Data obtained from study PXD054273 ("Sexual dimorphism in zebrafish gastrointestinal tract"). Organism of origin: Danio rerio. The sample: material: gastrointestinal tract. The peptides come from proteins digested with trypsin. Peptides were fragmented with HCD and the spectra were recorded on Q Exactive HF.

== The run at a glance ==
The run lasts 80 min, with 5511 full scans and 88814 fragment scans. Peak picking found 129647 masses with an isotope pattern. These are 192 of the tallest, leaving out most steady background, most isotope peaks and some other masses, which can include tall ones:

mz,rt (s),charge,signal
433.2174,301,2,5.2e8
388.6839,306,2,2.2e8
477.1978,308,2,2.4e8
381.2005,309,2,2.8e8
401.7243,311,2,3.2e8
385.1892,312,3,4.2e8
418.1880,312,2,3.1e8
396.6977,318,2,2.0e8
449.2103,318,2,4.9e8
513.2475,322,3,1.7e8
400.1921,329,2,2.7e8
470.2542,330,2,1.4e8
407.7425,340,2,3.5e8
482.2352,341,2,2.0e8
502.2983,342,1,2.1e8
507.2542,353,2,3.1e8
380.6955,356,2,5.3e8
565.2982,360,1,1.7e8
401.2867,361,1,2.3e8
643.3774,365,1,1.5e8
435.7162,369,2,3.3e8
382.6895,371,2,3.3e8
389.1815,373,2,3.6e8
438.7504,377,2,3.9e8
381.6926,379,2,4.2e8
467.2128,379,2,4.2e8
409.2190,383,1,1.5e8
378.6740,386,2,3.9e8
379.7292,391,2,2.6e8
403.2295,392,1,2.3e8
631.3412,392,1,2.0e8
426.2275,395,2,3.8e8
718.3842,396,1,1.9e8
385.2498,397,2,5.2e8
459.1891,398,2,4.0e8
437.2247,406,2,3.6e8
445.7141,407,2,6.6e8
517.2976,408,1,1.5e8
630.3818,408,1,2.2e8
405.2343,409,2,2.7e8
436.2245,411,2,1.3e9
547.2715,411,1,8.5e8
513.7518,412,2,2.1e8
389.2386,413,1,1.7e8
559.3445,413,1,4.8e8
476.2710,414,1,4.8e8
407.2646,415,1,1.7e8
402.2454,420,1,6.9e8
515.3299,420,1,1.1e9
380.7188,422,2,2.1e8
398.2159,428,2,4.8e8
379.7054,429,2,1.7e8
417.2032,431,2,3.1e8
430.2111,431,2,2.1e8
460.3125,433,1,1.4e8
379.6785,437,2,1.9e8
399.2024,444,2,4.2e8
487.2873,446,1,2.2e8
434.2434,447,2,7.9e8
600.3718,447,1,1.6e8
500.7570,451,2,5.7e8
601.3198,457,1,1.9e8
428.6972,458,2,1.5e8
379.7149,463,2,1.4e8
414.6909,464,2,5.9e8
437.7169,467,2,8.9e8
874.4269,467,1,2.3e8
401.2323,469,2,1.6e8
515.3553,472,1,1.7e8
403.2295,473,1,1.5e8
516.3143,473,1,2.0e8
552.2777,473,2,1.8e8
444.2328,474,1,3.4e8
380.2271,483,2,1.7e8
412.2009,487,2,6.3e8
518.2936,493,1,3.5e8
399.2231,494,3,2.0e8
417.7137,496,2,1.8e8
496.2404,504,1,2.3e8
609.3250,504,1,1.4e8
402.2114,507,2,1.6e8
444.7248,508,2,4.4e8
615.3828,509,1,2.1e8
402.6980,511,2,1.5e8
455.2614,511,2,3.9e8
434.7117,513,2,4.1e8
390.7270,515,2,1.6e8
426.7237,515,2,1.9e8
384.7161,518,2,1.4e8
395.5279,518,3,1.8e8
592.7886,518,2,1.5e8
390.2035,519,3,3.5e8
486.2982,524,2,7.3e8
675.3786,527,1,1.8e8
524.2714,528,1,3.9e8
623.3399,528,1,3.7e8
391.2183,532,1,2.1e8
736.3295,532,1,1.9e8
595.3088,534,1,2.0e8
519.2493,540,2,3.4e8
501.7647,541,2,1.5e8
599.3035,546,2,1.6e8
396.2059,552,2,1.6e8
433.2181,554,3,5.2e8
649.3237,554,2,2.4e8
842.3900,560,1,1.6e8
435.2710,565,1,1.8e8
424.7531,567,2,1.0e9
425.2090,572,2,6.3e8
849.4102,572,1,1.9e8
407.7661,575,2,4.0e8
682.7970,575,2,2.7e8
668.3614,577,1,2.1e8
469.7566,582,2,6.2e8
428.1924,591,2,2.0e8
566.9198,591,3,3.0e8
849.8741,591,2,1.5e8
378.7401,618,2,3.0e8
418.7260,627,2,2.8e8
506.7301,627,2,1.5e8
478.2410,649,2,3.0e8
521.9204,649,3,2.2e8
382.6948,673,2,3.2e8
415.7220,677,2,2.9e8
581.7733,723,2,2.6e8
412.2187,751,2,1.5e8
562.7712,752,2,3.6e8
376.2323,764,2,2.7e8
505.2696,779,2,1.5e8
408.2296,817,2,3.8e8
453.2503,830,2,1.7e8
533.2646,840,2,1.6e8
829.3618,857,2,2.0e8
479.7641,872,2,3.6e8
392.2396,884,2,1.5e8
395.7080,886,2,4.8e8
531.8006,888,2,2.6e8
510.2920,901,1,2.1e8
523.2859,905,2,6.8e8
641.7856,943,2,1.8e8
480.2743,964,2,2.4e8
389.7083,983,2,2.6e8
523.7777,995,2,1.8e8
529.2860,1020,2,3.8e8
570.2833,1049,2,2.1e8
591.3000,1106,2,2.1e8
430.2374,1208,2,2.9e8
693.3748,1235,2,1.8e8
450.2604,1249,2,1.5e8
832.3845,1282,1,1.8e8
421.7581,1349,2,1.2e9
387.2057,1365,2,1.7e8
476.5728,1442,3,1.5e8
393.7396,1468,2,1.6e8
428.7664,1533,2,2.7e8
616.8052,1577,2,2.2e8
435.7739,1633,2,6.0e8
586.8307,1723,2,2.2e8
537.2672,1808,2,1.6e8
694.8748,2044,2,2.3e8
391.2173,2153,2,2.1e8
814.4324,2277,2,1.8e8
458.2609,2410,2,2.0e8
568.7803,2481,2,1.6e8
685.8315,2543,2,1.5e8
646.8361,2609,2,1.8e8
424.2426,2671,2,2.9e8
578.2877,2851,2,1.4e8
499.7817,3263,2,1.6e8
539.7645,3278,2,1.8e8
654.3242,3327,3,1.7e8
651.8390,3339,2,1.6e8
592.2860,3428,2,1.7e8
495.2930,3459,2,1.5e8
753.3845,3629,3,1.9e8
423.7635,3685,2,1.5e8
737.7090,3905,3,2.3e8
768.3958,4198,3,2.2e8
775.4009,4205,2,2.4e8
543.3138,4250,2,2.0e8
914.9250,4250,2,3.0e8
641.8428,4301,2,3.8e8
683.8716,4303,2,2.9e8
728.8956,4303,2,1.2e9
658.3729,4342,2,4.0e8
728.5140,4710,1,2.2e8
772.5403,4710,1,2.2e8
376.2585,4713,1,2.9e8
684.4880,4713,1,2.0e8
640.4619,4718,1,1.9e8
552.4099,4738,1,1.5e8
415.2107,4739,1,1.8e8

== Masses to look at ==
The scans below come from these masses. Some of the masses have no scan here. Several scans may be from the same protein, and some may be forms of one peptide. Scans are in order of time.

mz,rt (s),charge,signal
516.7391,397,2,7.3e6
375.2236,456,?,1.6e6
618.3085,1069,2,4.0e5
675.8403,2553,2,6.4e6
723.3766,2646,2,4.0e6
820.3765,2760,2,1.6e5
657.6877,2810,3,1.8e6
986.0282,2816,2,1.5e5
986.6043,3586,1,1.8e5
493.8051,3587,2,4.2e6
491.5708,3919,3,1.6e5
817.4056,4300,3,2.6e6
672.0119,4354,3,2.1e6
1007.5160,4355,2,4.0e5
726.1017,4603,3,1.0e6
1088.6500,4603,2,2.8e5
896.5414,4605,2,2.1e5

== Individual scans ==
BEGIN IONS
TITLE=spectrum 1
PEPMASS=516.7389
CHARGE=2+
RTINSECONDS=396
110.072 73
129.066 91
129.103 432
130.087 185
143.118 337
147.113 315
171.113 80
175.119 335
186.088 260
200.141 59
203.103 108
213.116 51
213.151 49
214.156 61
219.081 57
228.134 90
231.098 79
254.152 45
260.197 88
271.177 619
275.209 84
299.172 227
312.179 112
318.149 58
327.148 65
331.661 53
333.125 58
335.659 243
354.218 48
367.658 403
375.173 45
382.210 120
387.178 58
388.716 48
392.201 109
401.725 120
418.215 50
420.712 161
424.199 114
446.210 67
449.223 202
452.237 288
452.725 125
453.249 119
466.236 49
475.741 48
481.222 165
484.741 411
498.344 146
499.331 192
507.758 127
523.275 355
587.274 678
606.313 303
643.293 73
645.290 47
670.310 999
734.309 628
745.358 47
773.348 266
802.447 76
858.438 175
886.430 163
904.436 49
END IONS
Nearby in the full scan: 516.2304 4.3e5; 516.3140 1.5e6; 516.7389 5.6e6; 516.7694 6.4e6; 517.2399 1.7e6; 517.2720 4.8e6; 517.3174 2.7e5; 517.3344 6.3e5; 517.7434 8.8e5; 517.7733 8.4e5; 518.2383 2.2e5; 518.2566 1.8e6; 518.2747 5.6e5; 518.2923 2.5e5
Putative peptide: AGGIM[Oxidation]AGM[Oxidation]HR
Reliability: 99%
Protein: a variant or close relative of Uncharacterized protein LOC767682 (sb:cb283, Q08CQ0)
Ion assignments:
110.072,imm. H
129.066,b2
175.119,y1
186.088,b3
228.134,internal GGI
271.177,a4
299.172,b4
312.179,y2
318.149,internal GIM[Oxidation]
335.659,y6-CH4SO(2+)
367.658,y6(2+)
375.173,internal GGIM[Oxidation]
382.210,b5-CH4SO
392.201,y7-CH4SO(2+)
418.215,a5
424.199,y7(2+)
446.210,b5
449.223,y9-CH4SO(2+)
452.237,y4-CH4SO
453.249,b6-CH4SO
481.222,y9(2+)
484.741,prec-CH4SO(2+)
523.275,y5-CH4SO
587.274,y5
670.310,y6-CH4SO
734.309,y6

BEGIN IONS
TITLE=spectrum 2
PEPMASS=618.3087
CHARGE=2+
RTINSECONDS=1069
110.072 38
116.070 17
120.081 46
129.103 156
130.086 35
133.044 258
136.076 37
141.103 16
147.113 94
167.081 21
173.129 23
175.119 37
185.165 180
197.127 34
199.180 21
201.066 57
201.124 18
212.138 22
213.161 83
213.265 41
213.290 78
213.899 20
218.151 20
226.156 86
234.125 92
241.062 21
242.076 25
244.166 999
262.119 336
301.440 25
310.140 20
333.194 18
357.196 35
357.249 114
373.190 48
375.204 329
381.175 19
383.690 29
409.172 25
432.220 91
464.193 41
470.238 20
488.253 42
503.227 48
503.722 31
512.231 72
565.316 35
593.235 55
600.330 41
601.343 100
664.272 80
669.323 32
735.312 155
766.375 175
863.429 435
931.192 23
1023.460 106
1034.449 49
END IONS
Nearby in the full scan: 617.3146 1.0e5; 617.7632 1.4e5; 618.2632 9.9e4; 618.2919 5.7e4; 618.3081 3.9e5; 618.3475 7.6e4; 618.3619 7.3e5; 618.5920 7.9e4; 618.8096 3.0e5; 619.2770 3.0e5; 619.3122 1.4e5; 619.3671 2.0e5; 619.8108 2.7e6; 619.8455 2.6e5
Putative peptide: LVC[Carbamidomethyl]PPNSSYAK
Reliability: 99%
Protein: Uncharacterized protein LOC767682 (sb:cb283, Q08CQ0)
Ion assignments:
129.103,y1-H2O
130.086,y1-NH3
133.044,imm. C(cam)
136.076,imm. Y
147.113,y1
185.165,a2
201.124,y2-NH3
213.161,b2
218.151,y2
373.190,b3
383.690,y7(2+)
409.172,internal SSYA
432.220,y8(2+)
503.227,y9-H2O(2+)
503.722,y9-NH3(2+)
512.231,y9(2+)
669.323,y6
766.375,y7
863.429,y8
1023.460,y9

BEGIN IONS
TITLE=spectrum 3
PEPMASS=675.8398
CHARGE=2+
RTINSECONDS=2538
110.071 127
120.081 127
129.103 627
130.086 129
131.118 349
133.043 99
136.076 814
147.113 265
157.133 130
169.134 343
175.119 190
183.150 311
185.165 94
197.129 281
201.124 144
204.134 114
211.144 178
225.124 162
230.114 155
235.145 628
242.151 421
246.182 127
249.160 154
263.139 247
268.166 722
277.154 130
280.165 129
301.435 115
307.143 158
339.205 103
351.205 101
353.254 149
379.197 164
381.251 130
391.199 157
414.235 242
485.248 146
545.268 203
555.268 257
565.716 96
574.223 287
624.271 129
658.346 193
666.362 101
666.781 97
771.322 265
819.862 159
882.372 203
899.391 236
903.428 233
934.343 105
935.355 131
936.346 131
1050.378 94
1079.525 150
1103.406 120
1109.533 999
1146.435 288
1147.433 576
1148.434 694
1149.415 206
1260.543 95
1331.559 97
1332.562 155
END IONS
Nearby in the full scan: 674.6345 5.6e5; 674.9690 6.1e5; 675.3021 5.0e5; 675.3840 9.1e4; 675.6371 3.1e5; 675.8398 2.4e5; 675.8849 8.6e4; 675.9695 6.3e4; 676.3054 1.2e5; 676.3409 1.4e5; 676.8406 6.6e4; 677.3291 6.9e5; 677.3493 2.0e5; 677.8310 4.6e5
Putative peptide: IQPIQFTTDC[Carbamidomethyl]K
Reliability: 99%
Protein: Uncharacterized protein LOC767682 (sb:cb283, Q08CQ0)
Ion assignments:
120.081,imm. F
129.103,y1-H2O
130.086,y1-NH3
133.043,imm. C(cam)
147.113,y1
225.124,b2-NH3
242.151,b2
307.143,y2
339.205,b3
555.268,y9(2+)
624.271,y5
771.322,y6
882.372,y7-NH3
899.391,y7
1109.533,y9

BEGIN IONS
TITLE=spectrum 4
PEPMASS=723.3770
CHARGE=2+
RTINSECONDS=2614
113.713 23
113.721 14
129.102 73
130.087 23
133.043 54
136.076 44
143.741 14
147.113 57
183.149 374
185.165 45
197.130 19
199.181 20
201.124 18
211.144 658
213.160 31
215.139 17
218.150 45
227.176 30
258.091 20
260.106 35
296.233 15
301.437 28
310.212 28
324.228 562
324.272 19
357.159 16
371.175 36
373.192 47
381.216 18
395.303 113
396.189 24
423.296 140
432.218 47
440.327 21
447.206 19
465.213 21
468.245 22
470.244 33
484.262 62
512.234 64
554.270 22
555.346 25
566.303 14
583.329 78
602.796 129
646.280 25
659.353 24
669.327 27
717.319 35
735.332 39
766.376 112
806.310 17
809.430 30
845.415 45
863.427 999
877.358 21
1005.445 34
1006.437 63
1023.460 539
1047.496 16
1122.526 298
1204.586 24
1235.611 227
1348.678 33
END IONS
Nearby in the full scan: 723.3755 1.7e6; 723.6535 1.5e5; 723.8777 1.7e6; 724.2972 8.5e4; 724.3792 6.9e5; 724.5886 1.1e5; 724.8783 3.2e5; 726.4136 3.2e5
Compared with scan 2, the neutral mass is about 210.14 Da heavier. The peaks in common include scan 2's y1, y2, y6, y7, y8, y8(2+), y9 and y9(2+). Moved by the same mass: that scan's b2 to 423.296 (b4 here), b3 to 583.329 (b5 here).
Putative peptide: PLLVC[Carbamidomethyl]PPNSSYAK
Reliability: 99%
Protein: Uncharacterized protein LOC767682 (sb:cb283, Q08CQ0)
Ion assignments:
129.102,y1-H2O
130.087,y1-NH3
133.043,imm. C(cam)
136.076,imm. Y
147.113,y1
183.149,a2
185.165,internal LV-CO
199.181,internal LL-CO
201.124,y2-NH3
211.144,b2
213.160,internal LV
218.150,y2
227.176,internal LL
258.091,internal C[Carbamidomethyl]P
260.106,internal VC[Carbamidomethyl]
296.233,a3
324.228,b3
357.159,internal VC[Carbamidomethyl]P
373.192,internal LVC[Carbamidomethyl]
381.216,y3
395.303,a4
396.189,internal PPNS
423.296,b4
432.218,y8(2+)
468.245,y4
470.244,internal LVC[Carbamidomethyl]P
512.234,y9(2+)
583.329,b5
646.280,internal PPNSSY
669.327,y6
766.376,y7
845.415,y8-H2O
863.427,y8
1005.445,y9-H2O
1006.437,y9-NH3
1023.460,y9
1122.526,y10
1235.611,y11

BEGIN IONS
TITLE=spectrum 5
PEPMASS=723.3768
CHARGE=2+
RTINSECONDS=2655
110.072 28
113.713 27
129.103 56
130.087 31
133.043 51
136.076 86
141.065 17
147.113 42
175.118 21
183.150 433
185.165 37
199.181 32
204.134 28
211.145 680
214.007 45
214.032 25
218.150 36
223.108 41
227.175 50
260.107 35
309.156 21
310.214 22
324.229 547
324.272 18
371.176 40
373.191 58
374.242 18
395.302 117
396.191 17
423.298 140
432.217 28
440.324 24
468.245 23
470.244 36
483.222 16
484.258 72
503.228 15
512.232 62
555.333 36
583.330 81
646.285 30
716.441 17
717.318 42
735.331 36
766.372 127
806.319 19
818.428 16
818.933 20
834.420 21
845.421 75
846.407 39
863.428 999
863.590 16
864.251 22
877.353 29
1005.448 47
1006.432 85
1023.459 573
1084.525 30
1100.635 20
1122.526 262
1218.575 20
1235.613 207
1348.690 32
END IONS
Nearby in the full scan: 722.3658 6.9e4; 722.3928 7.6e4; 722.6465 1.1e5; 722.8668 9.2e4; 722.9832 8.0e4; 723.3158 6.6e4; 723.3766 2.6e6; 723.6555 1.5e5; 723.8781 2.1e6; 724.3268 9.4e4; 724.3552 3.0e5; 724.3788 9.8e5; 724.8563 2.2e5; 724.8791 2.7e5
Same precursor as scan 4. Shared peaks include scan 4's y4, y7, y8, y8(2+), y9, y9(2+), y10 and y11.
Putative peptide: PLLVC[Carbamidomethyl]PPNSSYAK
Reliability: 99%
Protein: Uncharacterized protein LOC767682 (sb:cb283, Q08CQ0)
Ion assignments:
129.103,y1-H2O
130.087,y1-NH3
133.043,imm. C(cam)
136.076,imm. Y
147.113,y1
183.150,a2
199.181,internal LL-CO
211.145,b2
218.150,y2
227.175,internal LL
260.107,internal VC[Carbamidomethyl]
309.156,internal PPN
324.229,b3
373.191,internal LVC[Carbamidomethyl]
395.302,a4
396.191,internal PPNS
423.298,b4
432.217,y8(2+)
468.245,y4
470.244,internal LVC[Carbamidomethyl]P
483.222,internal PPNSS
503.228,y9-H2O(2+)
512.232,y9(2+)
555.333,a5
583.330,b5
646.285,internal PPNSSY
766.372,y7
845.421,y8-H2O
846.407,y8-NH3
863.428,y8
1005.448,y9-H2O
1006.432,y9-NH3
1023.459,y9
1122.526,y10
1218.575,y11-NH3
1235.613,y11
1348.690,y12

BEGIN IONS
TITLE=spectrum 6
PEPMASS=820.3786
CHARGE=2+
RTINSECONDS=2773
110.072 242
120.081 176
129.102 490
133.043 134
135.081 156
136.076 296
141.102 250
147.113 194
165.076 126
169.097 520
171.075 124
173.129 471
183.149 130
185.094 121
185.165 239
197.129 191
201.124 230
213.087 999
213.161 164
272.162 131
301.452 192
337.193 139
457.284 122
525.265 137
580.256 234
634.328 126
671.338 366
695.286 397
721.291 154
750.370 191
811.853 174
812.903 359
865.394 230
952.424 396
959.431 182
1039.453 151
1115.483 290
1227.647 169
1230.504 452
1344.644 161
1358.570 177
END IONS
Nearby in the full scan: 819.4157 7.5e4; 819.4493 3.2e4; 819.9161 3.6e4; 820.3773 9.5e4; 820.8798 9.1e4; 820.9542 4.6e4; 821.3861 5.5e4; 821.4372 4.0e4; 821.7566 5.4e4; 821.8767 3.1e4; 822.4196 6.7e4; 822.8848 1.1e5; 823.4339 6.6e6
Putative peptide: APLQDYSAVDC[Carbamidomethyl]C[Carbamidomethyl]IK
Reliability: 99%
Protein: Uncharacterized protein LOC767682 (sb:cb283, Q08CQ0)
Ion assignments:
129.102,y1-H2O
133.043,imm. C(cam)
136.076,imm. Y
141.102,a2
147.113,y1
169.097,b2
525.265,b5
580.256,y4
695.286,y5
811.853,prec-NH3(2+)
865.394,y7
952.424,y8
1115.483,y9
1230.504,y10
1358.570,y11

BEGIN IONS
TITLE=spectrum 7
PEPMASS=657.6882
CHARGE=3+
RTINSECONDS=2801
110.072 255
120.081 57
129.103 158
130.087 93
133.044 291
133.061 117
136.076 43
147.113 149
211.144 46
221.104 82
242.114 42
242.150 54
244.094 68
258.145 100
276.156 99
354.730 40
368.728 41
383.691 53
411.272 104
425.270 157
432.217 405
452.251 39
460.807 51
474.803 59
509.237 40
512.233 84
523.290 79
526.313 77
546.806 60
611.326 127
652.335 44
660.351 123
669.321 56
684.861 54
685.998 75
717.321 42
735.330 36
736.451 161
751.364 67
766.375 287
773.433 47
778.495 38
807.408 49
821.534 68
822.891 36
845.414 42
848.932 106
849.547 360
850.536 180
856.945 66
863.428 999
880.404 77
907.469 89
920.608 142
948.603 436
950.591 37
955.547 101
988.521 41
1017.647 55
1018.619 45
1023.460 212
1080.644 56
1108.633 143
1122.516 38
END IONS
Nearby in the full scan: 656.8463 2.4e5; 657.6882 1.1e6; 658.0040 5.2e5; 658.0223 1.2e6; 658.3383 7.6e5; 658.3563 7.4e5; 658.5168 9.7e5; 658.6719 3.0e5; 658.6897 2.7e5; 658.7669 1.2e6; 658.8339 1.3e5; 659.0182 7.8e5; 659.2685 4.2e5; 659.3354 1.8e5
Against scan 4, this peptide measures about 525.30 Da heavier. Recurring here: scan 4's y1, y6, y7, y8, y8(2+), y9 and y9(2+). Shifted by that mass: scan 4's b2 to 736.451 (b7 here), b4 to 948.603 (b9 here), b5 to 1108.633 (b10 here).
Putative peptide: AGLQRPLLVC[Carbamidomethyl]PPNSSYAK
Reliability: 99%
Protein: Uncharacterized protein LOC767682 (sb:cb283, Q08CQ0)
Ion assignments:
129.103,y1-H2O
130.087,y1-NH3
133.044,imm. C(cam)
136.076,imm. Y
147.113,y1
211.144,internal PL
242.150,b3
368.728,b7(2+)
383.691,y7(2+)
425.270,b8(2+)
432.217,y8(2+)
474.803,b9(2+)
512.233,y9(2+)
526.313,b5
669.321,y6
736.451,b7
766.375,y7
845.414,y8-H2O
856.945,y15-NH3(2+)
863.428,y8
920.608,a9
948.603,b9
1023.460,y9
1080.644,a10
1108.633,b10

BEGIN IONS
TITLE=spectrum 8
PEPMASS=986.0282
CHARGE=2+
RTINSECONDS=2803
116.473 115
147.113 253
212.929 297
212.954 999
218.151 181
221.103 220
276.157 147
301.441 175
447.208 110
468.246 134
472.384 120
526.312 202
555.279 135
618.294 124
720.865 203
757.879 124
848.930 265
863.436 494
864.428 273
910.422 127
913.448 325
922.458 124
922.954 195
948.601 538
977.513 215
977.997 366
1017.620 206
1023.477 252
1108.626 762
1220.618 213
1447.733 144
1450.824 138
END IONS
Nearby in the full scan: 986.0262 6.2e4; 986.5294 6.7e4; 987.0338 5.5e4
Same neutral mass as scan 7, at another charge and at about the same time. Recurring here: scan 7's b5, b9, b10, y1 and y8.
Putative peptide: AGLQRPLLVC[Carbamidomethyl]PPNSSYAK
Reliability: 90%
Protein: Uncharacterized protein LOC767682 (sb:cb283, Q08CQ0)
Ion assignments:
147.113,y1
218.151,y2
468.246,y4
526.312,b5
555.279,y5
863.436,y8
948.601,b9
977.513,prec-NH3(2+)
1108.626,b10

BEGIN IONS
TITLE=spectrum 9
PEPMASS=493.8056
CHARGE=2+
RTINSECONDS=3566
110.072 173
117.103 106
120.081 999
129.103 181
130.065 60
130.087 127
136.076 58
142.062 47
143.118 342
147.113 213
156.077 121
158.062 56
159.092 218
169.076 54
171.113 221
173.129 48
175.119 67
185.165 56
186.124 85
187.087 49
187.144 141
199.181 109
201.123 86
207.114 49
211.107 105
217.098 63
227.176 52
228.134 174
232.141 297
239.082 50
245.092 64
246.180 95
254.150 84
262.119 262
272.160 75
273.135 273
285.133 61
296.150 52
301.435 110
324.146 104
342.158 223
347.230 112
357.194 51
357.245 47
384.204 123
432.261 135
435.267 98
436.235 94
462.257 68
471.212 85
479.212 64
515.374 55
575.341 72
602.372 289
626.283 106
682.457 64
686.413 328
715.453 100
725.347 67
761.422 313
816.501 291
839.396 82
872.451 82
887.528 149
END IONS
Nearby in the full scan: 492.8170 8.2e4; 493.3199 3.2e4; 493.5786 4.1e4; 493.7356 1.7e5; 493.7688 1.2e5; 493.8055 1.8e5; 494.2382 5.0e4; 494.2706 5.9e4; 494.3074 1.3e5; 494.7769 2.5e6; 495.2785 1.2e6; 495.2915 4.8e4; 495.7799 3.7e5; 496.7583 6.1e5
Putative peptide: VATLGIWVK
Reliability: 99%
Protein: Uncharacterized protein LOC767682 (sb:cb283, Q08CQ0)
Ion assignments:
129.103,y1-H2O
130.087,y1-NH3
143.118,a2
147.113,y1
159.092,imm. W
171.113,b2
246.180,y2
254.150,b3-H2O
272.160,b3
357.194,internal GIW
432.261,y3
435.267,y8-H2O(2+)
602.372,y5
715.453,y6
816.501,y7
887.528,y8

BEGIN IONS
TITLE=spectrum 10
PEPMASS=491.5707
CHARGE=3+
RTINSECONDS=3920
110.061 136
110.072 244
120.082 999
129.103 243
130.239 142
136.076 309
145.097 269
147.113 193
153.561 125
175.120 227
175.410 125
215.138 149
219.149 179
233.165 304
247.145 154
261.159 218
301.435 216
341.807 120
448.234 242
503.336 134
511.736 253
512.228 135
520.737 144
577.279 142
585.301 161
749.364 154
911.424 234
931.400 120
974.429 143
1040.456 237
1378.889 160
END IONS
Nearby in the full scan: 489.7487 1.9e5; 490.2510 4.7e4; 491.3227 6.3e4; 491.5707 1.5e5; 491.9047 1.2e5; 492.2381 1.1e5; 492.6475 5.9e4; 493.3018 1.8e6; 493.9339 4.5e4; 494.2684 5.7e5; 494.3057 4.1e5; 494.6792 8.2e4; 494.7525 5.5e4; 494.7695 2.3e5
Putative peptide: ATFLEYYHLC[Carbamidomethyl]R
Reliability: 90%
Protein: Long-chain-fatty-acid--CoA ligase ACSBG1 (acsbg1, E7FCY5)
Ion assignments:
110.072,imm. H
120.082,imm. F
136.076,imm. Y
145.097,a2
175.120,y1
233.165,internal FL-CO
261.159,internal FL
448.234,y3
511.736,y7-H2O(2+)
512.228,y7-NH3(2+)
520.737,y7(2+)
577.279,y8(2+)
585.301,y4
911.424,y6
1040.456,y7

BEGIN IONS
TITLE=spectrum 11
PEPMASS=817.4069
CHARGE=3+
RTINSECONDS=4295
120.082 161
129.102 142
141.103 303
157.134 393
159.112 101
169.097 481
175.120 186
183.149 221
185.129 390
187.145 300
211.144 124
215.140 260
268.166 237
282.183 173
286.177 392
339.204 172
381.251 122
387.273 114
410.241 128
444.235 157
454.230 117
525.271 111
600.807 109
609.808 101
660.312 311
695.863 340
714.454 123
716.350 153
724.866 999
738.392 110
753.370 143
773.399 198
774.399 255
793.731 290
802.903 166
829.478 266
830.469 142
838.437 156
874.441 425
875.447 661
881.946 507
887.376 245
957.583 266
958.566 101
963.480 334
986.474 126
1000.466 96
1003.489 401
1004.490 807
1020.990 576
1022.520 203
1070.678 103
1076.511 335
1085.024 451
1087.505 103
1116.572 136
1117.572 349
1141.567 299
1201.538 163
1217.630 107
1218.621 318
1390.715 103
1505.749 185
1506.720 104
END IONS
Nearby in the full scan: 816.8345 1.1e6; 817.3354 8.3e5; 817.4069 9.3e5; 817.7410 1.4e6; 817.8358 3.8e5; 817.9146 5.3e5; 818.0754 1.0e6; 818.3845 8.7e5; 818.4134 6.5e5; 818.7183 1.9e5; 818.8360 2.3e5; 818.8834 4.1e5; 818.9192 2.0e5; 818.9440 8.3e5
Compared with scan 6, the neutral mass is about 810.46 Da heavier. Shared peaks include that scan's b2 and b5. Moved by the same mass: that scan's y1 to 957.583 (y8 here), y4 to 1390.715 (y11 here), y5 to 1505.749 (y12 here).
Putative peptide: APLQDYSAVDC[Carbamidomethyl]C[Carbamidomethyl]IKDEVVVLR
Reliability: 99%
Protein: Uncharacterized protein LOC767682 (sb:cb283, Q08CQ0)
Ion assignments:
141.103,a2
169.097,b2
175.120,y1
282.183,b3
339.204,internal PLQ
387.273,y3
410.241,b4
454.230,internal PLQD
525.271,b5
695.863,y11(2+)
714.454,y6
753.370,y12(2+)
793.731,y20(3+)
829.478,y7
838.437,y14(2+)
881.946,y15(2+)
957.583,y8
963.480,y16(2+)
1020.990,y17(2+)
1076.511,y18-NH3(2+)
1085.024,y18(2+)
1141.567,y19(2+)
1390.715,y11
1505.749,y12

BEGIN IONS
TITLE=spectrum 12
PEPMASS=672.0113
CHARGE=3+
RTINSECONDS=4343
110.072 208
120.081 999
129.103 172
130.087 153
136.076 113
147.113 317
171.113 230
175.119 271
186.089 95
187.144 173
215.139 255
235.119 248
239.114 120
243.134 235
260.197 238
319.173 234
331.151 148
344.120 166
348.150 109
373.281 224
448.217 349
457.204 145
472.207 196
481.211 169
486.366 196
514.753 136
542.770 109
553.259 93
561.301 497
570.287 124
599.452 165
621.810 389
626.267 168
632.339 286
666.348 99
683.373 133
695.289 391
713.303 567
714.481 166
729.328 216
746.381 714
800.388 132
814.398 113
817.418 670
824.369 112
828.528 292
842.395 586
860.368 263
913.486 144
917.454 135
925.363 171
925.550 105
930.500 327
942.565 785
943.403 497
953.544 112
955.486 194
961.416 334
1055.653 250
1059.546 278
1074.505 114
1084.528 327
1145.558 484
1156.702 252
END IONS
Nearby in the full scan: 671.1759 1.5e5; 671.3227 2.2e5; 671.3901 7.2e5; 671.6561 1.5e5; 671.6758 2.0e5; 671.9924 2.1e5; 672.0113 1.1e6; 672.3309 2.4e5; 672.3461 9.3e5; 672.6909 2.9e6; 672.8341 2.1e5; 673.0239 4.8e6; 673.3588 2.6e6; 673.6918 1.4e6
Putative peptide: NKEQGDGIIELANALESGR
Reliability: 99%
Protein: Uncharacterized protein LOC767682 (sb:cb283, Q08CQ0)
Ion assignments:
175.119,y1
319.173,y3
448.217,y4
542.770,b10(2+)
561.301,y5
632.339,y6
746.381,y7
800.388,y8-NH3
817.418,y8
842.395,b8
930.500,y9
955.486,b9
1059.546,y10
1084.528,b10
Likely also present: HPNYNSFTINNDILLIK, 3+, precursor 672.69. Ions: y1 147.113, b2 235.119, y2 260.197, y3 373.281, y4 486.366, y5 599.452, b5 626.267, b6 713.303, y6 714.481, b7 860.368, y8 942.565, b8 961.416, y9 1055.653, b9 1074.505, y10 1156.702

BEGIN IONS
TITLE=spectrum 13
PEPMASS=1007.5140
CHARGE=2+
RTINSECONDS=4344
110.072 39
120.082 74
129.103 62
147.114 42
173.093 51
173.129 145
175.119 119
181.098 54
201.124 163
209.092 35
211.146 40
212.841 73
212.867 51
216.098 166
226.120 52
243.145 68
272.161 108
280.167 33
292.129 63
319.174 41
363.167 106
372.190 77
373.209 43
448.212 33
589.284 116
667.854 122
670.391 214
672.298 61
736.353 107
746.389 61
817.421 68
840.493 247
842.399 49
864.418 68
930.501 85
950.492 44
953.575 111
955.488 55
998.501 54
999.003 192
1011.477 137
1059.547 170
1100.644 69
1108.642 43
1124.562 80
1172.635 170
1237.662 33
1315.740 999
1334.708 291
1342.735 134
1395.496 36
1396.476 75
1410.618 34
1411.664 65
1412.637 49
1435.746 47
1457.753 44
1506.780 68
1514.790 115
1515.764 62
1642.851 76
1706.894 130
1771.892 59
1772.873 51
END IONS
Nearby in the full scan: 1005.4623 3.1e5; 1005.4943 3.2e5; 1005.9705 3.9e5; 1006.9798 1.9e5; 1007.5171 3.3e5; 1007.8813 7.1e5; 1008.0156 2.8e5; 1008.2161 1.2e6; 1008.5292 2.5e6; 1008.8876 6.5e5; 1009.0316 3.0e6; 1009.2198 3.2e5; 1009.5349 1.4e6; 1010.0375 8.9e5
Same neutral mass as scan 12, in a different charge state and at about the same time. The peaks in common include scan 12's b9, y1, y3, y4, y7, y8, y9 and y10.
Putative peptide: NKEQGDGIIELANALESGR
Reliability: 99%
Protein: Uncharacterized protein LOC767682 (sb:cb283, Q08CQ0)
Ion assignments:
175.119,y1
226.120,b2-NH3
243.145,b2
319.174,y3
372.190,b3
448.212,y4
672.298,b6
746.389,y7
817.421,y8
842.399,b8
930.501,y9
950.492,y18(2+)
955.488,b9
998.501,prec-H2O(2+)
999.003,prec-NH3(2+)
1059.547,y10
1172.635,y11
1342.735,y13
1435.746,b14-H2O
1457.753,y14
1514.790,y15
1642.851,y16
1771.892,y17

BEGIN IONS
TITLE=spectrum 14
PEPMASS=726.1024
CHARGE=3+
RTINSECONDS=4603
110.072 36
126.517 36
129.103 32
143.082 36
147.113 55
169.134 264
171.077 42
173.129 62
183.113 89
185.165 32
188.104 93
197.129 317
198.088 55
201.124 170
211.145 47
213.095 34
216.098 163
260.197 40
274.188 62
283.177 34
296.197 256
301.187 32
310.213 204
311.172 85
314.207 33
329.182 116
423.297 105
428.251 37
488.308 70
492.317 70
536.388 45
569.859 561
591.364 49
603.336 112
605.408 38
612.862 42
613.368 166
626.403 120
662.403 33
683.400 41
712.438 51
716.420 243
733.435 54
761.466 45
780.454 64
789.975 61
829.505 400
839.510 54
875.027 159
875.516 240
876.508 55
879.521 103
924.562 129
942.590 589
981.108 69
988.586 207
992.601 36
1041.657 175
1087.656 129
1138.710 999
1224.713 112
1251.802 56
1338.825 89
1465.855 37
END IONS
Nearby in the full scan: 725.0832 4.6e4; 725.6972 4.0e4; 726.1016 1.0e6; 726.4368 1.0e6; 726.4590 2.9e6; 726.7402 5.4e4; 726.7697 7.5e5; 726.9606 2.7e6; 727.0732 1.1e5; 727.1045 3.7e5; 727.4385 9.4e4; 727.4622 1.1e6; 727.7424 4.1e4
Putative peptide: NTLVAVLGALHVLYVPLEVR
Reliability: 99%
Protein: Uncharacterized protein LOC767682 (sb:cb283, Q08CQ0)
Ion assignments:
110.072,imm. H
188.104,a2
198.088,b2-H2O
216.098,b2
274.188,y2
296.197,internal TLV-H2O
301.187,a3
310.213,internal VPL
311.172,b3-H2O
314.207,internal TLV
329.182,b3
428.251,b4
612.862,y10(2+)
613.368,y5
712.438,y6
733.435,y13(2+)
789.975,y14(2+)
875.027,y16(2+)
924.562,y17(2+)
981.108,y18(2+)
988.586,y8
1087.656,y9
1224.713,y10
1465.855,y13

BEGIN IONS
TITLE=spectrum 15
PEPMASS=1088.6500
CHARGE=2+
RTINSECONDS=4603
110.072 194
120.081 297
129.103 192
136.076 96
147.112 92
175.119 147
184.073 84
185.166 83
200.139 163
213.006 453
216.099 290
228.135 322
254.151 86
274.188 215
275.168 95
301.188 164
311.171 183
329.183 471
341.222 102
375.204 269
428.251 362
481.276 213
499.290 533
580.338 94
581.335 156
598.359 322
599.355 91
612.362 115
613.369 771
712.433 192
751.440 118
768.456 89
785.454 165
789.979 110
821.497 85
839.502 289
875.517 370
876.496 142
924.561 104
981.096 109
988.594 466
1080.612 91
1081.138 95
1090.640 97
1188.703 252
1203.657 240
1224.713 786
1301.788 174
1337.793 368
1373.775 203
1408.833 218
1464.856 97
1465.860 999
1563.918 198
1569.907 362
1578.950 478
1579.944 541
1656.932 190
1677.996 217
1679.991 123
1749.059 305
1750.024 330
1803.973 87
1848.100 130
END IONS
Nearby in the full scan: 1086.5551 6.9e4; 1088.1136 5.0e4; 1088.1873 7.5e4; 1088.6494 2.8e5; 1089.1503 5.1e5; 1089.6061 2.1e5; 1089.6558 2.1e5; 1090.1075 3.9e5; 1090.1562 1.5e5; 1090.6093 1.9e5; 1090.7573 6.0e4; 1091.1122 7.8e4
Same neutral mass as scan 14, at another charge and at about the same time. Recurring here: scan 14's y5, y6, y8, y10, y13, y14(2+), y17(2+) and y18(2+).
Putative peptide: NTLVAVLGALHVLYVPLEVR
Reliability: 99%
Protein: Uncharacterized protein LOC767682 (sb:cb283, Q08CQ0)
Ion assignments:
110.072,imm. H
136.076,imm. Y
175.119,y1
216.099,b2
274.188,y2
301.188,a3
311.171,b3-H2O
329.183,b3
341.222,internal AVLG
428.251,b4
481.276,b5-H2O
499.290,b5
580.338,b6-H2O
581.335,b6-NH3
598.359,b6
613.369,y5
712.433,y6
751.440,b8-NH3
768.456,b8
789.979,y14(2+)
821.497,b9-H2O
839.502,b9
924.561,y17(2+)
981.096,y18(2+)
988.594,y8
1188.703,b12
1224.713,y10
1301.788,b13
1337.793,y11
1408.833,y12
1464.856,b14
1465.860,y13
1563.918,b15
1578.950,y14
1579.944,y14+i
1677.996,y15
1749.059,y16
1848.100,y17

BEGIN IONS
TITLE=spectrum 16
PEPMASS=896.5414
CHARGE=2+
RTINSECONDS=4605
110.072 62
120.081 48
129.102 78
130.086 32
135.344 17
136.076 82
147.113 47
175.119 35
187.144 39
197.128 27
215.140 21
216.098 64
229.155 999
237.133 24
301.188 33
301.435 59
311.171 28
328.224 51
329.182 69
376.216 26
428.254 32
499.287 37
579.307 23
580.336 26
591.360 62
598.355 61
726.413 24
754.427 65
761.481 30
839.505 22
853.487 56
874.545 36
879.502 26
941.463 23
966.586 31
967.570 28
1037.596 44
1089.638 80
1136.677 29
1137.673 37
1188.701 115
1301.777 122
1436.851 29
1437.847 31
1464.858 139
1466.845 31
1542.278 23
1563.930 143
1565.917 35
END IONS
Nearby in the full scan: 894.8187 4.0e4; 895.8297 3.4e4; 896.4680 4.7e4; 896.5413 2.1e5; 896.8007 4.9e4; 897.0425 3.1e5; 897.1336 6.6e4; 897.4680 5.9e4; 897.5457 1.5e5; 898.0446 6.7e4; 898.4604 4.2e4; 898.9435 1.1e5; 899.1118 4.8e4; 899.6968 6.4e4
Compared with scan 14, this peptide measures about 384.22 Da lighter. Shared peaks include that scan's b2, b3 and b4. Moved by the same mass: scan 14's y5 to 229.155 (y2 here), y6 to 328.224 (y3 here).
Putative peptide: NTLVAVLGALHVLYVPL
Reliability: 99%
Protein: Uncharacterized protein LOC767682 (sb:cb283, Q08CQ0)
Ion assignments:
110.072,imm. H
136.076,imm. Y
187.144,internal TL-CO
197.128,internal VP
215.140,internal TL
216.098,b2
229.155,y2
237.133,internal HV
301.188,a3
311.171,b3-H2O
328.224,y3
329.182,b3
428.254,b4
499.287,b5
598.355,b6
839.505,b9
1089.638,b11
1188.701,b12
1301.777,b13
1464.858,b14
1563.930,b15

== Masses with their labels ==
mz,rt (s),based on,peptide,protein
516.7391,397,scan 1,AGGIM[Oxidation]AGM[Oxidation]HR,a variant or close relative of sb:cb283
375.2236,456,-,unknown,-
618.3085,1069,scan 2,LVC[Carbamidomethyl]PPNSSYAK,sb:cb283
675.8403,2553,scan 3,IQPIQFTTDC[Carbamidomethyl]K,sb:cb283
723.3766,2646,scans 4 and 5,PLLVC[Carbamidomethyl]PPNSSYAK,sb:cb283
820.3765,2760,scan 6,APLQDYSAVDC[Carbamidomethyl]C[Carbamidomethyl]IK,sb:cb283
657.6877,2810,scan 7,AGLQRPLLVC[Carbamidomethyl]PPNSSYAK,sb:cb283
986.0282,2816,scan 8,AGLQRPLLVC[Carbamidomethyl]PPNSSYAK,sb:cb283
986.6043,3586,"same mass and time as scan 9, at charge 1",VATLGIWVK,sb:cb283
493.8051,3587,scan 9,VATLGIWVK,sb:cb283
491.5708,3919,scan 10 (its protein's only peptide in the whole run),ATFLEYYHLC[Carbamidomethyl]R,acsbg1 (rests on one peptide)
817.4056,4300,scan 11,APLQDYSAVDC[Carbamidomethyl]C[Carbamidomethyl]IKDEVVVLR,sb:cb283
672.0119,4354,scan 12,NKEQGDGIIELANALESGR,sb:cb283
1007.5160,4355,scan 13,NKEQGDGIIELANALESGR,sb:cb283
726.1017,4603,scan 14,NTLVAVLGALHVLYVPLEVR,sb:cb283
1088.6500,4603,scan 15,NTLVAVLGALHVLYVPLEVR,sb:cb283
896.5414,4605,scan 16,NTLVAVLGALHVLYVPL,sb:cb283

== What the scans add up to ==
- Scans 1, 2, 3, 4, 5, 6, 7, 8, 9, 11, 12, 13, 14, 15 and 16: 11 peptides of Uncharacterized protein LOC767682 (sb:cb283, Q08CQ0) or of its close relatives.